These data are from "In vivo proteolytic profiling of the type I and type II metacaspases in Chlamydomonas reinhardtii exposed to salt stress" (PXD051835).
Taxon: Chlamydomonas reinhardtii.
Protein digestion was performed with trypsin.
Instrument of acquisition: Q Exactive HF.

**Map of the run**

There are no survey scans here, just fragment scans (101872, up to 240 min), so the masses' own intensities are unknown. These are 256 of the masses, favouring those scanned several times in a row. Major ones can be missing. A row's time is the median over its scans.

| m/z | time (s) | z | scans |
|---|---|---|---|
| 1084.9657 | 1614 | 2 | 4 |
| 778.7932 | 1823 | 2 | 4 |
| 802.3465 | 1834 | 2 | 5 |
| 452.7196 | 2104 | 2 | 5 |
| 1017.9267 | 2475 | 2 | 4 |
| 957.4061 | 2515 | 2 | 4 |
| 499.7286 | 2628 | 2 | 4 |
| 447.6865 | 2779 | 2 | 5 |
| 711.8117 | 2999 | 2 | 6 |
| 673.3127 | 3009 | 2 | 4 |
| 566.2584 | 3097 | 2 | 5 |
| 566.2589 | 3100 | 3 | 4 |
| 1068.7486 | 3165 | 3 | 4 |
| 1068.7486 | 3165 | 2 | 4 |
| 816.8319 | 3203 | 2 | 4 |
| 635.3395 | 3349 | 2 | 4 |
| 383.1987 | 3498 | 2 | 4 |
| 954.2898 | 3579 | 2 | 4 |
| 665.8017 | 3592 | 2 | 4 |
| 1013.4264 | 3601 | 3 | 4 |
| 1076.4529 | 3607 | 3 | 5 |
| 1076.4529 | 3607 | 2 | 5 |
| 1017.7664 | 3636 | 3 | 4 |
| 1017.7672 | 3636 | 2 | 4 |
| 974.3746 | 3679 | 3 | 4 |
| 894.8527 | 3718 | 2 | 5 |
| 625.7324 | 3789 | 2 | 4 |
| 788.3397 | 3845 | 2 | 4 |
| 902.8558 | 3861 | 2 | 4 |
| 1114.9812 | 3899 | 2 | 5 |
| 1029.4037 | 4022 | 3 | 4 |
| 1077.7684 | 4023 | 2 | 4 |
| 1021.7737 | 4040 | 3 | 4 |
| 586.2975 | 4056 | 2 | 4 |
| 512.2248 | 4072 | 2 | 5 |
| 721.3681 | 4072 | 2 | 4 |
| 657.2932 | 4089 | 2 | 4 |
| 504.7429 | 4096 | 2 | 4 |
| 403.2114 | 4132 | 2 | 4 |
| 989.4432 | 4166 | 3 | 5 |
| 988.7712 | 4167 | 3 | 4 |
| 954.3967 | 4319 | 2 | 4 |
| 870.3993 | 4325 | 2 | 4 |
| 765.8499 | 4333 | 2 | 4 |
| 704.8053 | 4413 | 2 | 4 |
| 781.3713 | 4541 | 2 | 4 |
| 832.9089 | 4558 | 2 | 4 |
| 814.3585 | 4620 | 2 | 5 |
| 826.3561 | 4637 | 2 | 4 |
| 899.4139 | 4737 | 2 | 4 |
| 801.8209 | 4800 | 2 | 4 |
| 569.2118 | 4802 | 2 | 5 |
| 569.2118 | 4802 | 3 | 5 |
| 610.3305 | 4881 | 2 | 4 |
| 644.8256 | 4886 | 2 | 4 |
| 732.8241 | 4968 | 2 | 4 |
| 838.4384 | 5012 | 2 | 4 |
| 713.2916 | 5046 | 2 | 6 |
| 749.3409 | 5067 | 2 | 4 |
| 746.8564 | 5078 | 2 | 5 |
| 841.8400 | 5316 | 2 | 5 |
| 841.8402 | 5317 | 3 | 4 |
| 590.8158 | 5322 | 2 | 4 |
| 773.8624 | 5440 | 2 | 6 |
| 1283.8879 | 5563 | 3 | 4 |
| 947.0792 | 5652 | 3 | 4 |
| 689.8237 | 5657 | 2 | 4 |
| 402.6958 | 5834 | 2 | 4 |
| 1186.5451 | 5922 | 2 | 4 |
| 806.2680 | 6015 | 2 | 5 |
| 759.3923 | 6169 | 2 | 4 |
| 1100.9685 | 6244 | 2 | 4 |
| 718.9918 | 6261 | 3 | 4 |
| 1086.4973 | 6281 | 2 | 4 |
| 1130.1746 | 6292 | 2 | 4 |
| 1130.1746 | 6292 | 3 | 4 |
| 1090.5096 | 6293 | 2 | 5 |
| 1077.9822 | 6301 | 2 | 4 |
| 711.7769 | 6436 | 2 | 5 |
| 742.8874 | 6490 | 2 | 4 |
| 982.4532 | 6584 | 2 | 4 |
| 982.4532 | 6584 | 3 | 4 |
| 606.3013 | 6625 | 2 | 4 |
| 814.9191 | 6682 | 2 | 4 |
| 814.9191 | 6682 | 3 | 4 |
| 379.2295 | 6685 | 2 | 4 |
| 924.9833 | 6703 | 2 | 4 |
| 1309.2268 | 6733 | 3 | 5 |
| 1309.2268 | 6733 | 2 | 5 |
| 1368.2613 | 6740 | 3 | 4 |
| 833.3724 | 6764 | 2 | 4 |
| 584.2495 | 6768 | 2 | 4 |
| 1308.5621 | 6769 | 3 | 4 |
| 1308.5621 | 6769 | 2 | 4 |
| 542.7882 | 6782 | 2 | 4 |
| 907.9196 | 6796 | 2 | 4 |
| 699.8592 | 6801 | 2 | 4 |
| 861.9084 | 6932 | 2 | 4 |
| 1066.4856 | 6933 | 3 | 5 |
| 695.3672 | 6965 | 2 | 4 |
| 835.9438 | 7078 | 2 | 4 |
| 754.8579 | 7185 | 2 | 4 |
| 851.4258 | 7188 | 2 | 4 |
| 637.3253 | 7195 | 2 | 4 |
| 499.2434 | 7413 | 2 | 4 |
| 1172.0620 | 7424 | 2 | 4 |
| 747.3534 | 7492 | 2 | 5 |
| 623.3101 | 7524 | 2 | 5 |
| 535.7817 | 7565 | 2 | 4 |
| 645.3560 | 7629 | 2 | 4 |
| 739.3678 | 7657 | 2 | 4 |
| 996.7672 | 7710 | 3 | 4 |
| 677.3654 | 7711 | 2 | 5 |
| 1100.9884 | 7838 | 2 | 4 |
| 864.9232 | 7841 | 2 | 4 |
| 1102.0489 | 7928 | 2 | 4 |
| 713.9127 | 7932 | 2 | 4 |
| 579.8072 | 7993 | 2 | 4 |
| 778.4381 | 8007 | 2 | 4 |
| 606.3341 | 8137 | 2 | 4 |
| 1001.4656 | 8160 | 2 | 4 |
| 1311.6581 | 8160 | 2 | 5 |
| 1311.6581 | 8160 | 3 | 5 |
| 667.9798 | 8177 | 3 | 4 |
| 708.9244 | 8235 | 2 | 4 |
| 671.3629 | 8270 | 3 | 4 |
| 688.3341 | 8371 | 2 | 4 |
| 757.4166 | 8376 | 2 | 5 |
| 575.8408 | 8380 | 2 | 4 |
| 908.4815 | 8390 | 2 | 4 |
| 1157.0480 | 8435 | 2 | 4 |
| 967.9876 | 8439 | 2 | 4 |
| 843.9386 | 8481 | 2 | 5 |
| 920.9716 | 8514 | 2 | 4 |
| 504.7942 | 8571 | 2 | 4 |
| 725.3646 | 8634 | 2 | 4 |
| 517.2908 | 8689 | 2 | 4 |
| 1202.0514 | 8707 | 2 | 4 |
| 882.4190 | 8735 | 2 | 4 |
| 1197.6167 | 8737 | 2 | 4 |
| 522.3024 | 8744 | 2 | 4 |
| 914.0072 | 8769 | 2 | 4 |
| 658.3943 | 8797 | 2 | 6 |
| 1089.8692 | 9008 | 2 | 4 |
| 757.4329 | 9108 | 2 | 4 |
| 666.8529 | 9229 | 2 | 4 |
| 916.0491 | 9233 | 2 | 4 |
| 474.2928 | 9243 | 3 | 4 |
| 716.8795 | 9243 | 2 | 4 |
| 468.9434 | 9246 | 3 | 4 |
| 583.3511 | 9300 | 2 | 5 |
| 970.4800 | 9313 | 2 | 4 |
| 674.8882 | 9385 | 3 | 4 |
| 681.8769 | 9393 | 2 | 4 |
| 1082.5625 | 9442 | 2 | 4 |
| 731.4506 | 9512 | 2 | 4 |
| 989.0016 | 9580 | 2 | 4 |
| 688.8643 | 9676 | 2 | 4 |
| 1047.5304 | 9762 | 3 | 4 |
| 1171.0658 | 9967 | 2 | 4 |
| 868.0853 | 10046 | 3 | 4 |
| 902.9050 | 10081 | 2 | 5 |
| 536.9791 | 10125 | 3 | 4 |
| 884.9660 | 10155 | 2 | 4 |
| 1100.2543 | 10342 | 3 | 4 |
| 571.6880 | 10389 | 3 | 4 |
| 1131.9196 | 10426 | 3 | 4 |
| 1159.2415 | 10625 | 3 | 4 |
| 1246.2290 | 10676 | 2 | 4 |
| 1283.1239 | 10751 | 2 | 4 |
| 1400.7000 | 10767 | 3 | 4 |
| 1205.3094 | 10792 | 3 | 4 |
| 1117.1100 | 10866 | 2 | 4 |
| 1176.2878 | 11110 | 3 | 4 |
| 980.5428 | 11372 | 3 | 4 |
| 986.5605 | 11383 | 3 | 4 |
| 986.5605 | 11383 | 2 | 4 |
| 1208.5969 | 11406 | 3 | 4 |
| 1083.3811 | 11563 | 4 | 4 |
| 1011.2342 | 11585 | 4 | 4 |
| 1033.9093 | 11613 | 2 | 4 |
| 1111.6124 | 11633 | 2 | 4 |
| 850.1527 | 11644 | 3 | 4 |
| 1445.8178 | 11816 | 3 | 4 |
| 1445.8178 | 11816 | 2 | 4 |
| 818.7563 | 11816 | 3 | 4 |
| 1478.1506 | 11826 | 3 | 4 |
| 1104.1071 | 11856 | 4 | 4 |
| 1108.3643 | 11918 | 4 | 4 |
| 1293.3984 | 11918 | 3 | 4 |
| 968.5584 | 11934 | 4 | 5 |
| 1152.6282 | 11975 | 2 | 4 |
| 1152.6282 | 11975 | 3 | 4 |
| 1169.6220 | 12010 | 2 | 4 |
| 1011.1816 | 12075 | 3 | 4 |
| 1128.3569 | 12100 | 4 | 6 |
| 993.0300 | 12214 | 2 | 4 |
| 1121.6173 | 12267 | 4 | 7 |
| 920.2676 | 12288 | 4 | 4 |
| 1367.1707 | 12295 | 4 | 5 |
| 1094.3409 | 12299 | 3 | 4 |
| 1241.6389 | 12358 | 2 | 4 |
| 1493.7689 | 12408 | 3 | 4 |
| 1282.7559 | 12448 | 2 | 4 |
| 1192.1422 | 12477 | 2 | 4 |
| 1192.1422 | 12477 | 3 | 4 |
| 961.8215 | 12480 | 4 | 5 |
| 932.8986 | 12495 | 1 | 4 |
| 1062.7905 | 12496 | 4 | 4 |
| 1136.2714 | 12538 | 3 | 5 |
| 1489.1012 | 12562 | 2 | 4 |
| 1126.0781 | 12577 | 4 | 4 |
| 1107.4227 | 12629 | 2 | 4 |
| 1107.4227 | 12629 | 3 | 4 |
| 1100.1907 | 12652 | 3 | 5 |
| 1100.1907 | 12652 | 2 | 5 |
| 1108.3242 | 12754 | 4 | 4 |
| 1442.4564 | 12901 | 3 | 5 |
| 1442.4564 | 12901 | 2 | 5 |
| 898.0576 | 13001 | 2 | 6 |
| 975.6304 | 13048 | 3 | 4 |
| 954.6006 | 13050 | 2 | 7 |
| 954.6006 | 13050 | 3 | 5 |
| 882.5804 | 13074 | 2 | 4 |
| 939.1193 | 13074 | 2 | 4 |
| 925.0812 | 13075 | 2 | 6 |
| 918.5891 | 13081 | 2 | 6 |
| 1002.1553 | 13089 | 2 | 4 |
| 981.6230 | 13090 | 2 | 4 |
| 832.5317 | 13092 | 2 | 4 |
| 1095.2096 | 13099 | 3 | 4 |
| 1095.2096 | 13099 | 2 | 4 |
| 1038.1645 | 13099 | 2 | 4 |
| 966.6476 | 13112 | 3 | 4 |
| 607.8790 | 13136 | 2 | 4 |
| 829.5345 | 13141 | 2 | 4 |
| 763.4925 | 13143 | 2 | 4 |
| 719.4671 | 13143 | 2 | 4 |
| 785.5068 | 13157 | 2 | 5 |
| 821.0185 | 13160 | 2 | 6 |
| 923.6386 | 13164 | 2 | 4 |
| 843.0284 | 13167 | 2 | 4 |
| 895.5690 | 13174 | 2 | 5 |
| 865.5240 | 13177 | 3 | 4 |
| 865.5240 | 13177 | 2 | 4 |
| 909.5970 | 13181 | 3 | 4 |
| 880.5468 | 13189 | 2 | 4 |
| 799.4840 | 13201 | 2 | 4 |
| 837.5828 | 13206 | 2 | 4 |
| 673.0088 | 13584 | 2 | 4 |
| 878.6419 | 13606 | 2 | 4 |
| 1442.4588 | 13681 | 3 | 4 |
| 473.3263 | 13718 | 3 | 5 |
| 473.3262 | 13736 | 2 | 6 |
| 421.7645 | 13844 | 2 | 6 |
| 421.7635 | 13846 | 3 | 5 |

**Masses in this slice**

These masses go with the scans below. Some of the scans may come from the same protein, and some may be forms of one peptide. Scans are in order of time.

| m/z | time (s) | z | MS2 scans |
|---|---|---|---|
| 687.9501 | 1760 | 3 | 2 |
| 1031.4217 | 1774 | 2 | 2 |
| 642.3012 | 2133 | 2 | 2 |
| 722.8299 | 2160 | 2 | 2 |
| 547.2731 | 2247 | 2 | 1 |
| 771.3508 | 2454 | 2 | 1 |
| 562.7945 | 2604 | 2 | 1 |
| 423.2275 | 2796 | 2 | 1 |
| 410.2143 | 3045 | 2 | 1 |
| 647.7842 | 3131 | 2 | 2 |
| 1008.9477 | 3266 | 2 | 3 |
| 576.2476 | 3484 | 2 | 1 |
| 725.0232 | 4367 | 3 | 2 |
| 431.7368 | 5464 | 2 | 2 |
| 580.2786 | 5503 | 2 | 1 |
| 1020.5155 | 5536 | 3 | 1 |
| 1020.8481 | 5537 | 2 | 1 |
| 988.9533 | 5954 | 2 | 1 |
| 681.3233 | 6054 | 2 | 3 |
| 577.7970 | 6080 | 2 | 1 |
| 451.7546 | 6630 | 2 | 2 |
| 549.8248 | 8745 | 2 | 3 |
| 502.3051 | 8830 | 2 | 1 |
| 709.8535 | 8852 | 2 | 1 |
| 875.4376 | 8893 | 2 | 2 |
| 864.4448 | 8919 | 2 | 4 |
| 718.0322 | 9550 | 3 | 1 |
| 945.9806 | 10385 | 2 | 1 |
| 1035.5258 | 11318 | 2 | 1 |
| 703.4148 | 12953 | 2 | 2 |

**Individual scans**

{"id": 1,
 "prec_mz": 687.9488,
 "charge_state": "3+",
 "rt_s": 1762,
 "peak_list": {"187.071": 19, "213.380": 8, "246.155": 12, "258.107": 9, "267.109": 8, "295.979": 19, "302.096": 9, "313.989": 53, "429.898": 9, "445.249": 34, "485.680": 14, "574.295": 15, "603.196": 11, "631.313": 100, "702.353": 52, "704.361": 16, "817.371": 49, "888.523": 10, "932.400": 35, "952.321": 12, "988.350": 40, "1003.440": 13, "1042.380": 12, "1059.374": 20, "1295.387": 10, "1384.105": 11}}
Potential peptides:
* AAGGEGGDGGSGDAADDAGEAQAR	0.90
Identified fragments:
| m/z | ion |
|---|---|
| 631.31 | y(6) |
| 702.35 | y(7) |
| 817.37 | y(8) |
| 988.35 | b(13) |
| 932.40 | y(9) |
| 445.25 | y(4) |
| 187.07 | internal GE |
| 574.30 | y(5) |
| 1003.44 | y(10) |
| 246.16 | y(2) |
| 302.10 | internal ADD |
| 258.11 | internal DAA |

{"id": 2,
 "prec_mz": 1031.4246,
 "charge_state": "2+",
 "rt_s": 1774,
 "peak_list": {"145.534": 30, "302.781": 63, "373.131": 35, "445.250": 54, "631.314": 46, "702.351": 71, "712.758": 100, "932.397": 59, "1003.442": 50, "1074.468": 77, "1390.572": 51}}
Same neutral mass as scan 1, at another charge and at about the same time. The peaks in common include that scan's y(4), y(6), y(7), y(9) and y(10).
Potential peptides:
* AAGGEGGDGGSGDAADDAGEAQAR	0.90
Identified fragments:
| m/z | ion |
|---|---|
| 1074.47 | y(11) |
| 702.35 | y(7) |
| 932.40 | y(9) |
| 445.25 | y(4) |
| 1390.57 | y(15) |
| 1003.44 | y(10) |
| 631.31 | y(6) |
| 373.13 | internal DAAD |

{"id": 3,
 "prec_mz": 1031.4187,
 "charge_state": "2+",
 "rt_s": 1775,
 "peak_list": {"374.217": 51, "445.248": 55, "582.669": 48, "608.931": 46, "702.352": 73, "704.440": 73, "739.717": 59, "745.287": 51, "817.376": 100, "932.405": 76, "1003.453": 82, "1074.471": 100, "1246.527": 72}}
Same neutral mass as scan 1, in a different charge state and at about the same time. Shared peaks include that scan's y(4), y(7), y(8), y(9) and y(10).
Potential peptides:
* AAGGEGGDGGSGDAADDAGEAQAR	0.90
Identified fragments:
| m/z | ion |
|---|---|
| 817.38 | y(8) |
| 1074.47 | y(11) |
| 1003.45 | y(10) |
| 932.41 | y(9) |
| 702.35 | y(7) |
| 1246.53 | y(13) |
| 445.25 | y(4) |
| 374.22 | y(3) |

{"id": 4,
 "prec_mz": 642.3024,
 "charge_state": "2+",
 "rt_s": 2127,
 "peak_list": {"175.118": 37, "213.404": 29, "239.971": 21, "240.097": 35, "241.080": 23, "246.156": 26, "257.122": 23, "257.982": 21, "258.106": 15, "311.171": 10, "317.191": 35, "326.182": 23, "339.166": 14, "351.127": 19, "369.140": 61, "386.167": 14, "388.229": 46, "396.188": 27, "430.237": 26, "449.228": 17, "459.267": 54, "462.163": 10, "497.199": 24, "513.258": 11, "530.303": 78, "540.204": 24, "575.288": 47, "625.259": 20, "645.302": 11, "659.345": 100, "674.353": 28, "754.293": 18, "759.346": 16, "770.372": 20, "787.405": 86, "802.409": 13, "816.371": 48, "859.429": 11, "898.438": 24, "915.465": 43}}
Potential peptides:
* (-17.03)-QEQQQQDQLR	0.90
Identified fragments:
| m/z | ion |
|---|---|
| 659.35 | y(5) |
| 787.41 | y(6) |
| 369.14 | b(3) |
| 915.47 | y(7) |
| 175.12 | y(1) |
| 240.10 | internal EQ-H2O |
| 898.44 | y(7)-NH3 |
| 497.20 | b(4) |
| 241.08 | b(2) |
| 257.12 | internal QQ |
| 770.37 | y(6)-NH3 |
| 625.26 | b(5) |
| 351.13 | b(3)-H2O |
| 449.23 | y(7)-H2O++ |
| 258.11 | internal EQ |
| 386.17 | internal EQQ |
| 513.26 | y(8)-H2O++ |

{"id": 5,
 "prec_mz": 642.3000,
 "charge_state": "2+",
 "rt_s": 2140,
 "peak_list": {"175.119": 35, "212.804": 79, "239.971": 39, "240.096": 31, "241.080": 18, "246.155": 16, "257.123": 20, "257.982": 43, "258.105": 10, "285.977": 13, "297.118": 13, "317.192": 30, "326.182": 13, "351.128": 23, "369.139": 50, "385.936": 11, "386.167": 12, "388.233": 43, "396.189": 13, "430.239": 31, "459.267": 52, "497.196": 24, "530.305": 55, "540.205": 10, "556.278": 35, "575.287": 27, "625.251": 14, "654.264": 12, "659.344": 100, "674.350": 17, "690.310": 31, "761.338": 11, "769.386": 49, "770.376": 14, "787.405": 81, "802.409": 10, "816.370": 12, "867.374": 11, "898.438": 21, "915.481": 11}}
The same precursor as scan 4 and at about the same time. Recurring here: scan 4's b(2), b(3), b(4), b(5), y(1), y(5), y(6) and y(7).
Potential peptides:
* (-17.03)-QEQQQQDQLR	0.75
Identified fragments:
| m/z | ion |
|---|---|
| 659.34 | y(5) |
| 787.41 | y(6) |
| 369.14 | b(3) |
| 769.39 | y(6)-H2O |
| 175.12 | y(1) |
| 497.20 | b(4) |
| 351.13 | b(3)-H2O |
| 898.44 | y(7)-NH3 |
| 241.08 | b(2) |
| 625.25 | b(5) |
| 770.38 | y(6)-NH3 |
| 386.17 | internal EQQ |
| 915.48 | y(7) |

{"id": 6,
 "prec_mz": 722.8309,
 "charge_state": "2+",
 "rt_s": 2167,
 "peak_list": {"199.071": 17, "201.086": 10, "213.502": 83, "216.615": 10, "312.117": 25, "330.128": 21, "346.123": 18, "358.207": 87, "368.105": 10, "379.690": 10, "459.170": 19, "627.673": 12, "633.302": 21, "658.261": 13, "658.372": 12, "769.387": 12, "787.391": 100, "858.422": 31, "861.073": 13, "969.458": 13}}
Potential peptides:
* (+42.01)-ASEEQAPSSGTPGGK	0.90
Identified fragments:
| m/z | ion |
|---|---|
| 787.39 | y(9) |
| 358.21 | y(4) |
| 858.42 | y(10) |
| 312.12 | b(3)-H2O |
| 330.13 | b(3) |
| 459.17 | b(4) |
| 346.12 | internal SEE |
| 658.26 | b(6) |
| 969.46 | y(11)-NH3 |
| 769.39 | y(9)-H2O |
| 201.09 | b(2) |

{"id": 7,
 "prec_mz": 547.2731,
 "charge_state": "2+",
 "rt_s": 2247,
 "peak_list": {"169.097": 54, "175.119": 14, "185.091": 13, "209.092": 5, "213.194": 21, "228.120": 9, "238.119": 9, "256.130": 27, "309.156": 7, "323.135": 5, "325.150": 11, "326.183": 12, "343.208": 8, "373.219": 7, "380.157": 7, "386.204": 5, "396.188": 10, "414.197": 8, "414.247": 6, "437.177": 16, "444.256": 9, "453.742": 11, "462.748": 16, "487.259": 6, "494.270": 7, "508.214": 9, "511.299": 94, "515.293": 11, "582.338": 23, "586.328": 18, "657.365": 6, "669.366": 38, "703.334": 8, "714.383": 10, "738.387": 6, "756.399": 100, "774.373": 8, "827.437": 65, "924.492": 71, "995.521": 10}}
Potential peptides:
* (-17.03)-QPGGGGAAAAPTR	0.99
Identified fragments:
| m/z | ion |
|---|---|
| 586.33 | y(6) |
| 437.18 | b(6) |
| 175.12 | y(1) |
| 515.29 | y(5) |
| 714.38 | y(8) |
| 444.26 | y(4) |
| 508.21 | b(7) |
| 238.12 | a(3) |
| 380.16 | b(5) |
| 373.22 | y(3) |
| 657.37 | y(7) |
| 323.14 | b(4) |
| 209.09 | b(2) |
| 386.20 | y(9)++ |

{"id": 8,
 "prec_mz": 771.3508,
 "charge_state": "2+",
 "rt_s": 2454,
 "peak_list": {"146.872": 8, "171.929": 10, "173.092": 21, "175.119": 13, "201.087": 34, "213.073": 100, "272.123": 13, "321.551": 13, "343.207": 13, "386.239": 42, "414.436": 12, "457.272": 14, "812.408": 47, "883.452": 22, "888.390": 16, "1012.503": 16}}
Potential peptides:
* AEAEEEAPEEAPAAK	0.99
Identified fragments:
| m/z | ion |
|---|---|
| 812.41 | y(8) |
| 386.24 | y(4) |
| 201.09 | b(2) |
| 883.45 | y(9) |
| 173.09 | a(2) |
| 1012.50 | y(10) |
| 457.27 | y(5) |
| 272.12 | b(3) |

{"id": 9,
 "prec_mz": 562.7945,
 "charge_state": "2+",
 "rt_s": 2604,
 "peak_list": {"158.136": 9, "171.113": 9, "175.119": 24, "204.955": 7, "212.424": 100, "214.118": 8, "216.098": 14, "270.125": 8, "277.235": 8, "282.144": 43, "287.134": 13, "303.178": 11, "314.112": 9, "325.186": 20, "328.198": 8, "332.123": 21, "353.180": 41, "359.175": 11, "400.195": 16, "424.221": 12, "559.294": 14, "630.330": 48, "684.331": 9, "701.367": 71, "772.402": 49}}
Potential peptides:
* (-17.03)-QVAAAAAQQQR	0.99
Identified fragments:
| m/z | ion |
|---|---|
| 701.37 | y(6) |
| 772.40 | y(7) |
| 630.33 | y(5) |
| 282.14 | b(3) |
| 353.18 | b(4) |
| 175.12 | y(1) |
| 325.19 | a(4) |
| 559.29 | y(4) |
| 424.22 | b(5) |
| 303.18 | y(2) |
| 171.11 | internal VA |
| 214.12 | internal AAA |

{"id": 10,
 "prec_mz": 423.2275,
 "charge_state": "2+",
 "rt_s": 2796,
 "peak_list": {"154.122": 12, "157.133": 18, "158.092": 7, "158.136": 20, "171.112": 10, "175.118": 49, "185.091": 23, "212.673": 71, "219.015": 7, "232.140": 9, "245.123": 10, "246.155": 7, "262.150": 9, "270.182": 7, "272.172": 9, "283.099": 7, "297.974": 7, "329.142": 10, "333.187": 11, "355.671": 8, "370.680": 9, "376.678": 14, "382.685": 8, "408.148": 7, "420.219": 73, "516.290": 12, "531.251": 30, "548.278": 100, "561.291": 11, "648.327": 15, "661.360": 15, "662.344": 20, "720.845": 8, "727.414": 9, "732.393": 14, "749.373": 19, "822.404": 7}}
Potential peptides:
* (+42.01)-AALQSASR	0.99
Identified fragments:
| m/z | ion |
|---|---|
| 548.28 | y(5) |
| 420.22 | y(4) |
| 175.12 | y(1) |
| 531.25 | y(5)-NH3 |
| 185.09 | b(2) |
| 661.36 | y(6) |
| 732.39 | y(7) |
| 333.19 | y(3) |
| 245.12 | y(2)-NH3 |
| 262.15 | y(2) |
| 270.18 | a(3) |
| 158.09 | y(1)-NH3 |

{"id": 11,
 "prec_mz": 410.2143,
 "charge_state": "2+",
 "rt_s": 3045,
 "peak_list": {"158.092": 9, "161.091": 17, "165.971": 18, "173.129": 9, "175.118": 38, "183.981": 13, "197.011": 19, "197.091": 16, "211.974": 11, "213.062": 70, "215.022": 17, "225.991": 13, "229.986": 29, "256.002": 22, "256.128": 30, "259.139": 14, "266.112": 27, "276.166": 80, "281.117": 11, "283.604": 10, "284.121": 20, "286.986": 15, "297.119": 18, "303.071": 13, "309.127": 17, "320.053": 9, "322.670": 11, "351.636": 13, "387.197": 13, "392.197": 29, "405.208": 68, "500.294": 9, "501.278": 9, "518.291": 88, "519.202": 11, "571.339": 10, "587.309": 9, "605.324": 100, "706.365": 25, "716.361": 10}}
Potential peptides:
* (+42.01)-ATSLETR	0.99
Identified fragments:
| m/z | ion |
|---|---|
| 605.32 | y(5) |
| 518.29 | y(4) |
| 276.17 | y(2) |
| 405.21 | y(3) |
| 175.12 | y(1) |
| 706.37 | y(6) |
| 284.12 | b(3)-H2O |
| 197.09 | b(2)-H2O |
| 259.14 | y(2)-NH3 |
| 387.20 | y(3)-H2O |
| 587.31 | y(5)-H2O |
| 158.09 | y(1)-NH3 |

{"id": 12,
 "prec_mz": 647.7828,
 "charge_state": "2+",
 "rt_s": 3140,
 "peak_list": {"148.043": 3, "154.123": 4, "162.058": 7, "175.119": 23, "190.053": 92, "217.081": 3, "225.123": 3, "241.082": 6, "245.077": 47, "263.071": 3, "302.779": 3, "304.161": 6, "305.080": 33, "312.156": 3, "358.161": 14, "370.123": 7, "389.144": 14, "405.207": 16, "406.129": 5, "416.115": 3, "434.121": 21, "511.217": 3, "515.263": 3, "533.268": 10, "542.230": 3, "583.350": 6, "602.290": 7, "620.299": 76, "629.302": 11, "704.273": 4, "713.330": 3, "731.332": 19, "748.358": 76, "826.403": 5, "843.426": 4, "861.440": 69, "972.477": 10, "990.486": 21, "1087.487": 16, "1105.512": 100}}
Potential peptides:
* (+42.01)-M(+15.99)DELQSQTER	0.99
Identified fragments:
| m/z | ion |
|---|---|
| 1105.51 | y(9) |
| 190.05 | b(1) |
| 748.36 | y(6) |
| 620.30 | y(5) |
| 861.44 | y(7) |
| 245.08 | internal DE |
| 305.08 | b(2) |
| 175.12 | y(1) |
| 434.12 | b(3) |
| 990.49 | y(8) |
| 731.33 | y(6)-NH3 |
| 405.21 | y(3) |
| 358.16 | internal DEL |
| 972.48 | y(8)-H2O |
| 533.27 | y(4) |
| 370.12 | b(3)-CH4SO |
| 162.06 | a(1) |
| 602.29 | y(5)-H2O |
| 241.08 | b(2)-CH4SO |
| 304.16 | y(2) |
| 406.13 | a(3) |
| 843.43 | y(7)-H2O |
| 217.08 | internal DE-CO |
| 416.12 | b(3)-H2O |

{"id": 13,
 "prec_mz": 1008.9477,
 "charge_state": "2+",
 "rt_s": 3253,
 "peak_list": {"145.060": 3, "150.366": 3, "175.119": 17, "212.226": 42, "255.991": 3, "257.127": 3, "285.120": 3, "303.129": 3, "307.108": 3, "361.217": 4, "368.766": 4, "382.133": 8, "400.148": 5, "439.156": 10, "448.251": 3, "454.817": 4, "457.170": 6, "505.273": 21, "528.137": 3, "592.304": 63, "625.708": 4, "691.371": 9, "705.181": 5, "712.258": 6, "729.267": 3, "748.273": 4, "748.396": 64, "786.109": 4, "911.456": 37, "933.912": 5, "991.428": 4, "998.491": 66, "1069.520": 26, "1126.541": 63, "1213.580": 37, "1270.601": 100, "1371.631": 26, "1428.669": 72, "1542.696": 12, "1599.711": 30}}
Potential peptides:
* N(+0.98)GTGSGNGTGSGASYGVSGSSVR	0.90
Identified fragments:
| m/z | ion |
|---|---|
| 1270.60 | y(14) |
| 1428.67 | y(16) |
| 998.49 | y(10) |
| 748.40 | y(8) |
| 1126.54 | y(12) |
| 592.30 | y(6) |
| 1213.58 | y(13) |
| 911.46 | y(9) |
| 1069.52 | y(11) |
| 505.27 | y(5) |
| 175.12 | y(1) |
| 1542.70 | y(17) |
| 691.37 | y(7) |
| 457.17 | b(6)-H2O |
| 400.15 | b(5)-H2O |
| 361.22 | y(3) |
| 448.25 | y(4) |
| 303.13 | internal GTGS |
| 145.06 | a(2) |

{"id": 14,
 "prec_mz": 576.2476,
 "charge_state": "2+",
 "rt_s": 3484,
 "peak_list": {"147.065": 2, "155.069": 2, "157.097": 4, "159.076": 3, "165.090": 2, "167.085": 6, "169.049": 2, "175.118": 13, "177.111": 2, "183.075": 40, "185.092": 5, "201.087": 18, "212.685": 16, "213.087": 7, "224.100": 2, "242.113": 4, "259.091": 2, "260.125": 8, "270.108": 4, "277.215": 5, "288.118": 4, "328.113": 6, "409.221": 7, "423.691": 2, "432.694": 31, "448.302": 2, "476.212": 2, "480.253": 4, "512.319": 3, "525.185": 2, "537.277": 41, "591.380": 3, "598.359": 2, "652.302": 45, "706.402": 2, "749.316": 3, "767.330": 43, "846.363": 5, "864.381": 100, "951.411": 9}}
Potential peptides:
* (+42.01)-SASPDDGASFR	0.90
Identified fragments:
| m/z | ion |
|---|---|
| 864.38 | y(8) |
| 652.30 | y(6) |
| 767.33 | y(7) |
| 537.28 | y(5) |
| 183.08 | b(2)-H2O |
| 432.69 | y(8)++ |
| 201.09 | b(2) |
| 175.12 | y(1) |
| 951.41 | y(9) |
| 260.13 | a(3) |
| 213.09 | internal PD |
| 409.22 | y(3) |
| 328.11 | internal PDD |
| 846.36 | y(8)-H2O |
| 185.09 | internal SP |
| 157.10 | internal SP-CO |
| 288.12 | b(3) |
| 480.25 | y(4) |
| 270.11 | b(3)-H2O |
| 749.32 | y(7)-H2O |
| 159.08 | internal AS |
| 423.69 | y(8)-H2O++ |
| 476.21 | y(9)++ |

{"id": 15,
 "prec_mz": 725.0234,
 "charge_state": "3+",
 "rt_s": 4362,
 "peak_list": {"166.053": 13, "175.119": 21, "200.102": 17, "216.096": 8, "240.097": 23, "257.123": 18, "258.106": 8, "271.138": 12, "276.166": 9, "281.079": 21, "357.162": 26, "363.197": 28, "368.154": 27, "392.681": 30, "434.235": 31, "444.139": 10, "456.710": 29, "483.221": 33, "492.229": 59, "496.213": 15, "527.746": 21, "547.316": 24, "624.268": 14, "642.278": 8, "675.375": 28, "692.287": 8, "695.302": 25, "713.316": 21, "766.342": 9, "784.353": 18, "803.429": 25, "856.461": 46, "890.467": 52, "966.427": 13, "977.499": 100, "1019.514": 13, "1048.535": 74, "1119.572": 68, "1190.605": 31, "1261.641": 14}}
Potential peptides:
* EQQQQAAQAAAASSQQLASTR	0.99
Identified fragments:
| m/z | ion |
|---|---|
| 977.50 | y(9) |
| 1048.54 | y(10) |
| 1119.57 | y(11) |
| 890.47 | y(8) |
| 1190.61 | y(12) |
| 434.24 | y(4) |
| 675.38 | y(6) |
| 363.20 | y(3) |
| 368.15 | b(3)-H2O |
| 803.43 | y(7) |
| 695.30 | b(6)-H2O |
| 547.32 | y(5) |
| 240.10 | b(2)-H2O |
| 713.32 | b(6) |
| 175.12 | y(1) |
| 784.35 | b(7) |
| 257.12 | internal QQ |
| 200.10 | internal QA |
| 496.21 | b(4)-H2O |
| 1261.64 | y(13) |
| 624.27 | b(5)-H2O |
| 966.43 | b(9)-NH3 |
| 271.14 | internal QAA |
| 766.34 | b(7)-H2O |
| 276.17 | y(2) |
| 216.10 | internal SQ |
| 258.11 | b(2) |
| 642.28 | b(5) |

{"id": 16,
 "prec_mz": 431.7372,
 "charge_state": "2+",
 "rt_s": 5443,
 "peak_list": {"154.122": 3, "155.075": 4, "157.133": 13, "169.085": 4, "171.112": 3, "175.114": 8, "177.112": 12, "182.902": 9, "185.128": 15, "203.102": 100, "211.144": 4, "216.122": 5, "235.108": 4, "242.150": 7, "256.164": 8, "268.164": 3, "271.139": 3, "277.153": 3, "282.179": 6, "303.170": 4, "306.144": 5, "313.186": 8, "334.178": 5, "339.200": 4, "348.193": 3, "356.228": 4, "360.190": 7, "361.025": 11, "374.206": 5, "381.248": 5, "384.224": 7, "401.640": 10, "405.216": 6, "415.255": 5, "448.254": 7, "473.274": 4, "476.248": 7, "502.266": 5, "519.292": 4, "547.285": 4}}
Potential peptides: no peptide assigned

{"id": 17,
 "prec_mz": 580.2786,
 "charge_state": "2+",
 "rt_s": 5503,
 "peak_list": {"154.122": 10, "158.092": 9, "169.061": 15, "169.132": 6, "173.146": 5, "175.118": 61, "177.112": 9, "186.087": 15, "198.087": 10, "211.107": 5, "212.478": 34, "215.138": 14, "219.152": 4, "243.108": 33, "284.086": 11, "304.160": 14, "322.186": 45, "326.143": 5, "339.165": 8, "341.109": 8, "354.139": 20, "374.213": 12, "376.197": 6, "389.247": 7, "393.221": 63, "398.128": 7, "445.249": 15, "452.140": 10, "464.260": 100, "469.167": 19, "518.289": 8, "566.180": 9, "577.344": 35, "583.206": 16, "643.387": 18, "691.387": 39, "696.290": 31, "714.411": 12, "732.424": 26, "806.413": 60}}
Potential peptides:
* (-17.03)-QGGQDNLAAFR	0.99
Identified fragments:
| m/z | ion |
|---|---|
| 464.26 | y(4) |
| 393.22 | y(3) |
| 175.12 | y(1) |
| 806.41 | y(7) |
| 322.19 | y(2) |
| 691.39 | y(6) |
| 577.34 | y(5) |
| 243.11 | internal GGQ |
| 696.29 | b(7) |
| 354.14 | b(4) |
| 469.17 | b(5) |
| 583.21 | b(6) |
| 186.09 | internal GQ |
| 169.06 | b(2) |
| 452.14 | b(5)-NH3 |
| 198.09 | a(3) |
| 158.09 | y(1)-NH3 |
| 566.18 | b(6)-NH3 |
| 376.20 | y(3)-NH3 |
| 326.14 | a(4) |

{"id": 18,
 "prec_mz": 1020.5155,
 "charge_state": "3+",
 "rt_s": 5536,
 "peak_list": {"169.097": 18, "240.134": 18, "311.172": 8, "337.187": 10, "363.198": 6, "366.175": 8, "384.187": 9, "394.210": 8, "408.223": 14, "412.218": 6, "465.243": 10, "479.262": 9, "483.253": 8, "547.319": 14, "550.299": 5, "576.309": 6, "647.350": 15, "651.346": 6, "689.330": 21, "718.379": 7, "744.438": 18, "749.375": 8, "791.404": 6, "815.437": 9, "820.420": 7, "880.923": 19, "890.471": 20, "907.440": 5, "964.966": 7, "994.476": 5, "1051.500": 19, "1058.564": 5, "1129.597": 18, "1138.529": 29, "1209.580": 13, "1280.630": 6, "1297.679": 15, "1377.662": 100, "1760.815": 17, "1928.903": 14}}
Potential peptides:
* TAPAAAPAPAAPAAPAPASQPAASGSSASDALSTR at M+2	0.99
Identified fragments:
| m/z | ion |
|---|---|
| 1377.66 | y(15) |
| 1138.53 | y(12) |
| 689.33 | y(15)++ |
| 890.47 | b(11) |
| 1051.50 | y(11) |
| 880.92 | y(19)++ |
| 240.13 | internal APA |
| 169.10 | internal AP |
| 1129.60 | b(14) |
| 1760.82 | y(19) |
| 1297.68 | b(16) |
| 1928.90 | y(21) |
| 408.22 | internal PAAAP |
| 547.32 | y(5) |
| 1209.58 | y(13) |
| 337.19 | internal APAP |
| 465.24 | b(6)-H2O |
| 479.26 | internal PAAAPA |
| 384.19 | internal PASQ |
| 749.38 | y(7) |
| 311.17 | internal APAA |
| 483.25 | b(6) |
| 394.21 | b(5)-H2O |
| 820.42 | y(8) |
| 964.97 | y(21)++ |
| 363.20 | y(3) |
| 651.35 | b(8) |
| 412.22 | b(5) |
| 907.44 | y(9) |
| 1058.56 | b(13) |
| 994.48 | y(10) |

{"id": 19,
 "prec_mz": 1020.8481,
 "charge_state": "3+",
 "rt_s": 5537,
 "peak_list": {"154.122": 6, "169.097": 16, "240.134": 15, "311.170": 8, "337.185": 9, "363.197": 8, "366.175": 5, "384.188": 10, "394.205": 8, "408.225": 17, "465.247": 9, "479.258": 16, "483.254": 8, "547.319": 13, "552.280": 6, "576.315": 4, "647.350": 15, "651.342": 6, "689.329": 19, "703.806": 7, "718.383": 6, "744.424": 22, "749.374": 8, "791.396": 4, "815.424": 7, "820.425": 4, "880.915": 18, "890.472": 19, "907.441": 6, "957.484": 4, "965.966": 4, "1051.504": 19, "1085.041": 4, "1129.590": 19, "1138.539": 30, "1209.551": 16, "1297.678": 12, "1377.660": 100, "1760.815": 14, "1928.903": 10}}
Potential peptides:
* TAPAAAPAPAAPAAPAPASQPAASGSSASDALSTR at M+3	0.90
Identified fragments:
| m/z | ion |
|---|---|
| 1377.66 | y(15) |
| 1138.54 | y(12) |
| 689.33 | y(15)++ |
| 1129.59 | b(14) |
| 1051.50 | y(11) |
| 890.47 | b(11) |
| 880.92 | y(19)++ |
| 408.23 | internal PAAAP |
| 1209.55 | y(13) |
| 479.26 | internal PAAAPA |
| 169.10 | internal AP |
| 240.13 | internal APA |
| 1760.82 | y(19) |
| 547.32 | y(5) |
| 1297.68 | b(16) |
| 1928.90 | y(21) |
| 384.19 | internal PASQ |
| 465.25 | b(6)-H2O |
| 337.19 | internal APAP |
| 363.20 | y(3) |
| 483.25 | b(6) |
| 311.17 | internal APAA |
| 749.37 | y(7) |
| 394.21 | b(5)-H2O |
| 651.34 | b(8) |
| 907.44 | y(9) |
| 820.43 | y(8) |

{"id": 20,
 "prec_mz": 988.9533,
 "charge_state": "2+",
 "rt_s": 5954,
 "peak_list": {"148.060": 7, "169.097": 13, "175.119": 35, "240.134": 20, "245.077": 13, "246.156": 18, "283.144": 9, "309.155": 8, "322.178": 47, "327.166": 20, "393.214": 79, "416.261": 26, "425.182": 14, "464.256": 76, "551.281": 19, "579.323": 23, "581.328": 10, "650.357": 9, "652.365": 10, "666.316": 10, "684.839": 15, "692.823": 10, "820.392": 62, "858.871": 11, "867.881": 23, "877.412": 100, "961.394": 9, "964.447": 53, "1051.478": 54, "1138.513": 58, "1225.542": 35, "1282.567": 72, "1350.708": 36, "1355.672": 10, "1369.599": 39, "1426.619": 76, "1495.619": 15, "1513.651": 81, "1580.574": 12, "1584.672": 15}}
Potential peptides:
* (-17.03)-QLPAASGSGSSSSGPGSDAAFR	0.99
Identified fragments:
| m/z | ion |
|---|---|
| 877.41 | y(9) |
| 1513.65 | b(18) |
| 393.21 | b(4) |
| 1426.62 | y(16) |
| 464.26 | b(5) |
| 1282.57 | y(14) |
| 820.39 | y(8) |
| 1138.51 | y(12) |
| 1051.48 | y(11) |
| 964.45 | y(10) |
| 322.18 | b(3) |
| 1369.60 | y(15) |
| 1225.54 | y(13) |
| 175.12 | y(1) |
| 867.88 | y(20)-H2O++ |
| 240.13 | internal PAA |
| 327.17 | internal PAAS |
| 551.28 | b(6) |
| 1584.67 | b(19) |
| 1495.62 | b(18)-H2O |
| 169.10 | internal PA |
| 666.32 | y(6) |

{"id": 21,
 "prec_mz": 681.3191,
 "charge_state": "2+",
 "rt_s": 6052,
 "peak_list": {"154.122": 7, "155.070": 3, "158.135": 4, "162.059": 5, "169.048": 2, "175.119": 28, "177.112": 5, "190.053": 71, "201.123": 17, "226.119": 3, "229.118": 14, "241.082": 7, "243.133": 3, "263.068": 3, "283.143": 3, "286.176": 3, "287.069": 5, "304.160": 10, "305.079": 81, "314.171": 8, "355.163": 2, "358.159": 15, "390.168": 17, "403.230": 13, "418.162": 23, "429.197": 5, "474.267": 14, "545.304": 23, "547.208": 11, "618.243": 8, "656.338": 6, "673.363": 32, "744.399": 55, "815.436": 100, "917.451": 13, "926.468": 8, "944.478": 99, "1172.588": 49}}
Potential peptides:
* (+42.01)-M(+15.99)DLEAAQAAVER	0.99
Identified fragments:
| m/z | ion |
|---|---|
| 815.44 | y(8) |
| 944.48 | y(9) |
| 305.08 | b(2) |
| 190.05 | b(1) |
| 744.40 | y(7) |
| 1172.59 | y(11) |
| 673.36 | y(6) |
| 175.12 | y(1) |
| 545.30 | y(5) |
| 418.16 | b(3) |
| 201.12 | internal DL-CO |
| 390.17 | a(3) |
| 358.16 | internal DLE |
| 474.27 | y(4) |
| 229.12 | internal DL |
| 403.23 | y(3) |
| 547.21 | b(4) |
| 304.16 | y(2) |
| 314.17 | internal LEA |
| 618.24 | b(5) |
| 926.47 | y(9)-H2O |
| 241.08 | b(2)-CH4SO |
| 656.34 | y(6)-NH3 |
| 429.20 | internal DLEA |
| 287.07 | b(2)-H2O |
| 162.06 | a(1) |
| 243.13 | internal LE |

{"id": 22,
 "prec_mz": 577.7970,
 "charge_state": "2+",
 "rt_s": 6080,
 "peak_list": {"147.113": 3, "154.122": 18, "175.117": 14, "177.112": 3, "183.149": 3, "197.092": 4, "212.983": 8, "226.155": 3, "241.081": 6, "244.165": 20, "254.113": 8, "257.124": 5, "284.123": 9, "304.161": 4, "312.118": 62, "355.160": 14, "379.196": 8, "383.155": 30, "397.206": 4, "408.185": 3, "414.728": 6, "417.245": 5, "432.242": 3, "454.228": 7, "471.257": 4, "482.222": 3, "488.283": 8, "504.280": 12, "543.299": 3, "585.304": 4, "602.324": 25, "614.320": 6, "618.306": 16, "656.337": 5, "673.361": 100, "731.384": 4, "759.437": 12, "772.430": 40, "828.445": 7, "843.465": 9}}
Potential peptides:
* (-17.03)-QEAAVANALER	0.99
Identified fragments:
| m/z | ion |
|---|---|
| 673.36 | y(6) |
| 312.12 | b(3) |
| 772.43 | y(7) |
| 383.16 | b(4) |
| 602.32 | y(5) |
| 355.16 | a(4) |
| 175.12 | y(1) |
| 284.12 | a(3) |
| 843.47 | y(8) |
| 488.28 | y(4) |
| 454.23 | a(5) |
| 241.08 | b(2) |
| 417.25 | y(3) |
| 656.34 | y(6)-NH3 |
| 257.12 | internal ANA |
| 585.30 | y(5)-NH3 |
| 471.26 | y(4)-NH3 |
| 304.16 | y(2) |
| 482.22 | b(5) |

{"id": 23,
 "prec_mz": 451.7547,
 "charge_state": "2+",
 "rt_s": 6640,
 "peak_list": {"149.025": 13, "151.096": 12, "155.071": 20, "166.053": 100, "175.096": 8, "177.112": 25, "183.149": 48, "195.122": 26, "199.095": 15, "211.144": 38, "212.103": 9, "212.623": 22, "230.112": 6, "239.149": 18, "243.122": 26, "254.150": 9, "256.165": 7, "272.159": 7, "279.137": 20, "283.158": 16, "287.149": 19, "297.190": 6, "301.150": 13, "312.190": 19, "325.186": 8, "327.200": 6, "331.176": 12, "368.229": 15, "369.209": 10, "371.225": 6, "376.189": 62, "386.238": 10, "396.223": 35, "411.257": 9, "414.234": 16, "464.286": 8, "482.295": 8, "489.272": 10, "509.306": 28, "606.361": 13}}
Potential peptides:
* LGTAALPIM(+15.99)	0.99
Identified fragments:
| m/z | ion |
|---|---|
| 166.05 | y(1) |
| 376.19 | y(3) |
| 183.15 | internal LP-CO |
| 211.14 | internal LP |
| 396.22 | b(5)-H2O |
| 509.31 | b(6)-H2O |
| 279.14 | y(2) |
| 312.19 | y(3)-CH4SO |
| 414.23 | b(5) |
| 301.15 | internal GTAA |
| 606.36 | b(7)-H2O |
| 489.27 | y(4) |
| 386.24 | a(5) |
| 212.10 | internal GTA-H2O |
| 254.15 | b(3)-H2O |
| 325.19 | b(4)-H2O |
| 272.16 | b(3) |
| 256.17 | internal AAL |
| 230.11 | internal GTA |

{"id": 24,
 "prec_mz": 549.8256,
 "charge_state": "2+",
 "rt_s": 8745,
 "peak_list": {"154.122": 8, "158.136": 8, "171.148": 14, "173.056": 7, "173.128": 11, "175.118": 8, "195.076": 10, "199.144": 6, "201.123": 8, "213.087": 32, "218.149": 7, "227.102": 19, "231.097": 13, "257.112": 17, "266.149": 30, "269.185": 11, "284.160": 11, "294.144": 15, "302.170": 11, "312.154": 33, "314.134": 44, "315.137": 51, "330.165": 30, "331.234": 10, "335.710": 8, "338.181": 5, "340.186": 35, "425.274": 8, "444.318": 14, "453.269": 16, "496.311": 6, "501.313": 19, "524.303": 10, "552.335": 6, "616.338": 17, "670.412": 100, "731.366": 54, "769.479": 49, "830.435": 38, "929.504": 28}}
Potential peptides:
* (+42.01)-STVVPELLAK	0.99
Identified fragments:
| m/z | ion |
|---|---|
| 670.41 | y(6) |
| 769.48 | y(7) |
| 340.19 | internal PEL |
| 312.15 | b(3)-H2O |
| 213.09 | b(2)-H2O |
| 330.17 | b(3) |
| 453.27 | internal PELL |
| 444.32 | y(4) |
| 231.10 | b(2) |
| 302.17 | a(3) |
| 331.23 | y(3) |
| 524.30 | internal PELLA |
| 335.71 | y(6)++ |
| 201.12 | y(2)-NH3 |
| 218.15 | y(2) |

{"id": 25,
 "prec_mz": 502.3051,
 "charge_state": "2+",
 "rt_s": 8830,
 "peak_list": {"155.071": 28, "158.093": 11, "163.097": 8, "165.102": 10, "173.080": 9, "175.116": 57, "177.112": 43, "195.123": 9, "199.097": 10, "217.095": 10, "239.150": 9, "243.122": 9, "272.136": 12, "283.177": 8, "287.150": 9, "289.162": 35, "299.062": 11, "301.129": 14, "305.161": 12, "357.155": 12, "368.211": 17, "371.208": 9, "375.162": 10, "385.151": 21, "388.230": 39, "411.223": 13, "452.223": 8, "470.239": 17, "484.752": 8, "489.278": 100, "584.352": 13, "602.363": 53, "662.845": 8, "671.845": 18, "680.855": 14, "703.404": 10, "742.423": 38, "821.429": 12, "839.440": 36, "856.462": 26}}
Potential peptides: unassigned

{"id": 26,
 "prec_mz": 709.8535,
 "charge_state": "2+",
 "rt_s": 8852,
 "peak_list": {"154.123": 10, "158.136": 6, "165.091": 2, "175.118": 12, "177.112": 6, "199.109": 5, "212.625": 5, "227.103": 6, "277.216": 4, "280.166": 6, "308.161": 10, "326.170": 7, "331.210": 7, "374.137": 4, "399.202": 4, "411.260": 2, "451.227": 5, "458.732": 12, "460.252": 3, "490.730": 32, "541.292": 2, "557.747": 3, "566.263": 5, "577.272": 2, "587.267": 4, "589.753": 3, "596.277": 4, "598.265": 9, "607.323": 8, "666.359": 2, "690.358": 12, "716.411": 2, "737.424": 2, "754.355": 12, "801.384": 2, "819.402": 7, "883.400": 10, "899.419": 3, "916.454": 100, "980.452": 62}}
Potential peptides:
* (-17.03)-QTLLPEM(+15.99)FEGVR	0.99
Identified fragments:
| m/z | ion |
|---|---|
| 916.45 | y(8)-CH4SO |
| 980.45 | y(8) |
| 490.73 | y(8)++ |
| 690.36 | y(6)-CH4SO |
| 458.73 | y(8)-CH4SO++ |
| 754.36 | y(6) |
| 175.12 | y(1) |
| 308.16 | b(3)-H2O |
| 883.40 | y(7) |
| 607.32 | y(5) |
| 326.17 | b(3) |
| 819.40 | y(7)-CH4SO |
| 331.21 | y(3) |
| 227.10 | internal PE |
| 199.11 | internal PE-CO |
| 374.14 | internal PEM(+15.99) |
| 460.25 | y(4) |

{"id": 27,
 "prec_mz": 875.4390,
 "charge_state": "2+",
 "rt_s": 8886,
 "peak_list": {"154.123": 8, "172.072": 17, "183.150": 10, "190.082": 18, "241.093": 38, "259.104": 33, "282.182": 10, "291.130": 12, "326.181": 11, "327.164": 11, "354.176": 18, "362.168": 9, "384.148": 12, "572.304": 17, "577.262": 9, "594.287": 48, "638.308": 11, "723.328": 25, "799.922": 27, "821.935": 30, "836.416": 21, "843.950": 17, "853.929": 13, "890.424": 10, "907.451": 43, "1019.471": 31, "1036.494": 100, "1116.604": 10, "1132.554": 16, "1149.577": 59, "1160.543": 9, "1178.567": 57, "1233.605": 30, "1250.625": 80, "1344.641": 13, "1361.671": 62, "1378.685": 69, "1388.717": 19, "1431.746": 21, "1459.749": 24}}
Potential peptides:
* GNSIQTIEALEPIATGN and a sodium ion in place of a proton (+21.982 Da), position not fixed by the fragments	0.90
Identified fragments:
| m/z | ion |
|---|---|
| 1036.49 | y(10) |
| 1250.63 | y(12) |
| 1378.69 | y(13) |
| 1149.58 | y(11) |
| 1178.57 | b(11) |
| 907.45 | y(9) |
| 241.09 | b(3)-H2O |
| 259.10 | b(3) |
| 1019.47 | y(10)-NH3 |
| 1233.61 | y(12)-NH3 |
| 723.33 | y(7) |
| 1459.75 | b(14) |
| 836.42 | y(8) |
| 1431.75 | a(14) |
| 1388.72 | b(13) |
| 190.08 | y(2) |
| 354.18 | b(4)-H2O |
| 572.30 | y(6) |
| 172.07 | b(2) |
| 1132.55 | y(11)-NH3 |
| 291.13 | y(3) |
| 282.18 | internal PIA |
| 890.42 | y(9)-NH3 |
| 362.17 | y(4) |

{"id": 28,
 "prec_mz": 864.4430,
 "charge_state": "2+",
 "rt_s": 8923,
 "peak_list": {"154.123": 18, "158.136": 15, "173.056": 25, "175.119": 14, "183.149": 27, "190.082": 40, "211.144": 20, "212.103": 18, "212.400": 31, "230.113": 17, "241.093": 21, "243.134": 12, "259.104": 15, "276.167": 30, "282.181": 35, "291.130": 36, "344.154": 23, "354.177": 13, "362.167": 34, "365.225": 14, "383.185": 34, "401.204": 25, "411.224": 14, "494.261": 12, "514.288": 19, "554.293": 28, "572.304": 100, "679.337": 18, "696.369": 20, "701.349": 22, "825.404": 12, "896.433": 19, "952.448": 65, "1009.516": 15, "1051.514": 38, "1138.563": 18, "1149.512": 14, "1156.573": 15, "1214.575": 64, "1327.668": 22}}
Relative to scan 27, the neutral mass is about 21.99 Da lighter. Shared peaks include that scan's b(3), y(2), y(3), y(4) and y(6). Shifted by that mass: scan 27's b(11) to 1156.57, y(7) to 701.35.
Potential peptides:
* GNSIQTIEALEPIATGN	0.90
Identified fragments:
| m/z | ion |
|---|---|
| 572.30 | y(6) |
| 190.08 | y(2) |
| 291.13 | y(3) |
| 282.18 | internal PIA |
| 362.17 | y(4) |
| 554.29 | y(6)-H2O |
| 183.15 | internal PI-CO |
| 173.06 | y(2)-NH3 |
| 344.15 | y(4)-H2O |
| 701.35 | y(7) |
| 241.09 | b(3)-H2O |
| 211.14 | internal PI |
| 696.37 | b(7)-H2O |
| 1138.56 | b(11)-H2O |
| 212.10 | internal QT-H2O |
| 230.11 | internal QT |
| 259.10 | b(3) |
| 1156.57 | b(11) |
| 411.22 | internal ALEP |
| 354.18 | b(4)-H2O |
| 825.40 | b(8)-H2O |
| 243.13 | internal IE |

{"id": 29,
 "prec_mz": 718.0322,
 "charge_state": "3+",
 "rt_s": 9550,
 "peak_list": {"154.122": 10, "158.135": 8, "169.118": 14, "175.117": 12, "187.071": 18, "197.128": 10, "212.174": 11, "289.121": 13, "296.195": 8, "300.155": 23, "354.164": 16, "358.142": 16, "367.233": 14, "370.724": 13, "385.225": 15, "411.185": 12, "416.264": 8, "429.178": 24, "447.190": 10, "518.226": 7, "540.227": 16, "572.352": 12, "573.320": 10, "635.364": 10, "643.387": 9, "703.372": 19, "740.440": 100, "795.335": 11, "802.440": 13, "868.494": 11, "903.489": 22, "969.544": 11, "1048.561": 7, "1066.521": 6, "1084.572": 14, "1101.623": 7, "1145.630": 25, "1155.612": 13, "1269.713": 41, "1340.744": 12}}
Potential peptides:
* (-17.03)-QELGELSGSLADTQPAGALVGR	0.99
Identified fragments:
| m/z | ion |
|---|---|
| 740.44 | y(8) |
| 300.16 | internal ELG |
| 354.16 | b(3) |
| 540.23 | b(5) |
| 1084.57 | y(11) |
| 370.72 | y(8)++ |
| 1155.61 | y(12) |
| 572.35 | y(6) |
| 411.19 | b(4) |
| 175.12 | y(1) |
| 969.54 | y(10) |
| 868.49 | y(9) |
| 643.39 | y(7) |

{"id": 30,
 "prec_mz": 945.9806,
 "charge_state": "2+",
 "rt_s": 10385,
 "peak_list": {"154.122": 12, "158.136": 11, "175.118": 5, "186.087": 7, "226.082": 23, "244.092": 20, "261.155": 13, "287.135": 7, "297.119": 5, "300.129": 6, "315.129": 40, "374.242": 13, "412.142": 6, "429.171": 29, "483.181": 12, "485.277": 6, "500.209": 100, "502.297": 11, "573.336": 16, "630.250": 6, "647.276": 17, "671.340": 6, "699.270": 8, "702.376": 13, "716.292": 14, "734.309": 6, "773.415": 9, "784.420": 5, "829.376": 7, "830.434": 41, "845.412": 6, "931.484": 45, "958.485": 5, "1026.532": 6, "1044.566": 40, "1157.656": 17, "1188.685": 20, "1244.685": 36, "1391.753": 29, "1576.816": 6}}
Potential peptides:
* (+42.01)-SNANAFSLLTGAEAQLNK	0.99
Identified fragments:
| m/z | ion |
|---|---|
| 500.21 | b(5) |
| 931.48 | y(9) |
| 830.43 | y(8) |
| 1044.57 | y(10) |
| 315.13 | b(3) |
| 1244.69 | y(12) |
| 429.17 | b(4) |
| 1391.75 | y(13) |
| 226.08 | b(2)-H2O |
| 244.09 | b(2) |
| 647.28 | b(6) |
| 1157.66 | y(11) |
| 573.34 | y(5) |
| 716.29 | b(7)-H2O |
| 374.24 | y(3) |
| 702.38 | y(6) |
| 261.16 | y(2) |
| 483.18 | b(5)-NH3 |
| 502.30 | y(4) |
| 773.42 | y(7) |
| 829.38 | b(8)-H2O |
| 287.14 | a(3) |
| 186.09 | internal NA |
| 630.25 | b(6)-NH3 |
| 734.31 | b(7) |
| 412.14 | b(4)-NH3 |
| 300.13 | internal NAN |
| 297.12 | b(3)-H2O |

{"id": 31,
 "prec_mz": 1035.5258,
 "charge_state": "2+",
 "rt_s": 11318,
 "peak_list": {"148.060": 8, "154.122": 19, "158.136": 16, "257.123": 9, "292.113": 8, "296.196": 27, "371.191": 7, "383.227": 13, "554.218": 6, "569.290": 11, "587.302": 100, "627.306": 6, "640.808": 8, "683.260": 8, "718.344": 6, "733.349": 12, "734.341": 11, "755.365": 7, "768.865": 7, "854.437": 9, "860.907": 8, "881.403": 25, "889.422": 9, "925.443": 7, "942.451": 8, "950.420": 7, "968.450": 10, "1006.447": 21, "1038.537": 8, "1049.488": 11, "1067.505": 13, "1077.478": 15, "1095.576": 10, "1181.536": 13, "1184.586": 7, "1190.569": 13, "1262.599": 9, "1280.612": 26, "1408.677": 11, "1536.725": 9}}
Potential peptides: not identified

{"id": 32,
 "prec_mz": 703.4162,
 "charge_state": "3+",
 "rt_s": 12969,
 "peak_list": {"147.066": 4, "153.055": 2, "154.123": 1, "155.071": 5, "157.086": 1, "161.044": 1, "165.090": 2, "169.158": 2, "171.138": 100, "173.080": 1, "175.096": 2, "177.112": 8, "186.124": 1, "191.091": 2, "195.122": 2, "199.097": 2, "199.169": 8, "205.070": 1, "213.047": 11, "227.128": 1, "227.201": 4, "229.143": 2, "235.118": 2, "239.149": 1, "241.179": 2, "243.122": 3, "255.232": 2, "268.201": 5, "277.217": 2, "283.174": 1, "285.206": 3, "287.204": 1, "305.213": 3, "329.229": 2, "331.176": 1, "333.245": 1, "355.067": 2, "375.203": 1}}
Potential peptides: unidentified

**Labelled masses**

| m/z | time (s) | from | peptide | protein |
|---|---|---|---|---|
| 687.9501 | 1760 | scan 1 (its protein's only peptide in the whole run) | AAGGEGGDGGSGDAADDAGEAQAR | Uncharacterized protein (A0A2K3DKV2) (rests on one peptide) |
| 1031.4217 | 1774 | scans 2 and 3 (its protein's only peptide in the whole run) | AAGGEGGDGGSGDAADDAGEAQAR | Uncharacterized protein (A0A2K3DKV2) (rests on one peptide) |
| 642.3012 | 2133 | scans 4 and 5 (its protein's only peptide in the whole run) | (-17.03)-QEQQQQDQLR | Uncharacterized protein (A0A2K3CRM5) (rests on one peptide) |
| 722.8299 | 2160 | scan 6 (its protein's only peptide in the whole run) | (+42.01)-ASEEQAPSSGTPGGK | RRM domain-containing protein (A0A2K3D5I3) (rests on one peptide) |
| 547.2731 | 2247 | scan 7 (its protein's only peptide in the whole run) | (-17.03)-QPGGGGAAAAPTR | Uncharacterized protein (A0A2K3DTW4) (rests on one peptide) |
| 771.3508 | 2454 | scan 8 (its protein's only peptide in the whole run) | AEAEEEAPEEAPAAK | Srp40 C-terminal domain-containing protein (A0A2K3E8B7) (rests on one peptide) |
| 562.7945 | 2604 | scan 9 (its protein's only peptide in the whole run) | (-17.03)-QVAAAAAQQQR | Protein kinase domain-containing protein (A0A2K3D4S2) (rests on one peptide) |
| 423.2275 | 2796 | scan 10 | (+42.01)-AALQSASR | thioredoxin peroxidase |
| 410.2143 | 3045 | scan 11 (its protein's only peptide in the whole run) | (+42.01)-ATSLETR | Uncharacterized protein (A0A2K3DVW8) (rests on one peptide) |
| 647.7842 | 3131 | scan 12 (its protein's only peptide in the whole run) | (+42.01)-M(+15.99)DELQSQTER | DRC1 (rests on one peptide) |
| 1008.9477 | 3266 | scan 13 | N(+0.98)GTGSGNGTGSGASYGVSGSSVR | Uncharacterized protein (A0A2K3DMK6) |
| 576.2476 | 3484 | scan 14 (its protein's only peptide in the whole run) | (+42.01)-SASPDDGASFR | protein-serine/threonine phosphatase (A0A2K3DZX3) (rests on one peptide) |
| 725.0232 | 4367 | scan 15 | EQQQQAAQAAAASSQQLASTR | Uncharacterized protein (A0A2K3DMK6) |
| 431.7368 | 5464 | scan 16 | not assigned | - |
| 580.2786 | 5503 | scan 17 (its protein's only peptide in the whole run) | (-17.03)-QGGQDNLAAFR | Pseudouridine synthase I TruA alpha/beta domain-containing protein (A0A2K3CSL6) (rests on one peptide) |
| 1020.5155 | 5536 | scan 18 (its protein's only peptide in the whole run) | TAPAAAPAPAAPAAPAPASQPAASGSSASDALSTR at M+2 | J domain-containing protein (A0A2K3E2U9) (rests on one peptide) |
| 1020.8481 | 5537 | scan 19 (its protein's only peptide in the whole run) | TAPAAAPAPAAPAAPAPASQPAASGSSASDALSTR at M+3 | J domain-containing protein (A0A2K3E2U9) (rests on one peptide) |
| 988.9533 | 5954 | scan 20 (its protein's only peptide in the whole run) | (-17.03)-QLPAASGSGSSSSGPGSDAAFR | Uncharacterized protein (A0A2K3DZZ3) (rests on one peptide) |
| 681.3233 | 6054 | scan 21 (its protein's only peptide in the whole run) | (+42.01)-M(+15.99)DLEAAQAAVER | Exportin-4 (A0A2K3DCL6) (rests on one peptide) |
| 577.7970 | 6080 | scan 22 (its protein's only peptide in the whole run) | (-17.03)-QEAAVANALER | Uncharacterized protein (A0A2K3D3G3) (rests on one peptide) |
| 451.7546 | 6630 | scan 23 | LGTAALPIM(+15.99) | Eukaryotic translation initiation factor 3 subunit F (A0A2K3CT30) |
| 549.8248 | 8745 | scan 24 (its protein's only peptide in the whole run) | (+42.01)-STVVPELLAK | 60S ribosomal protein L7 (A0A2K3D598) (rests on one peptide) |
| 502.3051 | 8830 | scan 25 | not assigned | - |
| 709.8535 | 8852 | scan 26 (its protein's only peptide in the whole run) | (-17.03)-QTLLPEM(+15.99)FEGVR | NADH:ubiquinone oxidoreductase intermediate-associated protein 30 domain-containing protein (A0A2K3DSB1) (rests on one peptide) |
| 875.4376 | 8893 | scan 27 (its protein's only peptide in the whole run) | GNSIQTIEALEPIATGN + a sodium ion in place of a proton (+21.982 Da) (site open) | Small nuclear ribonucleoprotein G (A8HRS8) (rests on one peptide) |
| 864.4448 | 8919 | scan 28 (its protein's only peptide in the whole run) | GNSIQTIEALEPIATGN | Small nuclear ribonucleoprotein G (A8HRS8) (rests on one peptide) |
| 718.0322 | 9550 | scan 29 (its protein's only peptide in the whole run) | (-17.03)-QELGELSGSLADTQPAGALVGR | RNA cytidine acetyltransferase (A0A2K3DYI2) (rests on one peptide) |
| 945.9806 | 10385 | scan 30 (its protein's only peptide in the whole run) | (+42.01)-SNANAFSLLTGAEAQLNK | Uncharacterized protein (A0A2K3E4N7) (rests on one peptide) |
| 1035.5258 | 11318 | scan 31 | not assigned | - |
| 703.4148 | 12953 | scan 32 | not assigned | - |

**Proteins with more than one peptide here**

- Scans 13 and 15: 2 peptides of Uncharacterized protein (CHLRE_06g259100v5, A0A2K3DMK6). These scans cover residues 884-904 and 1275-1297 of its 1304 residues.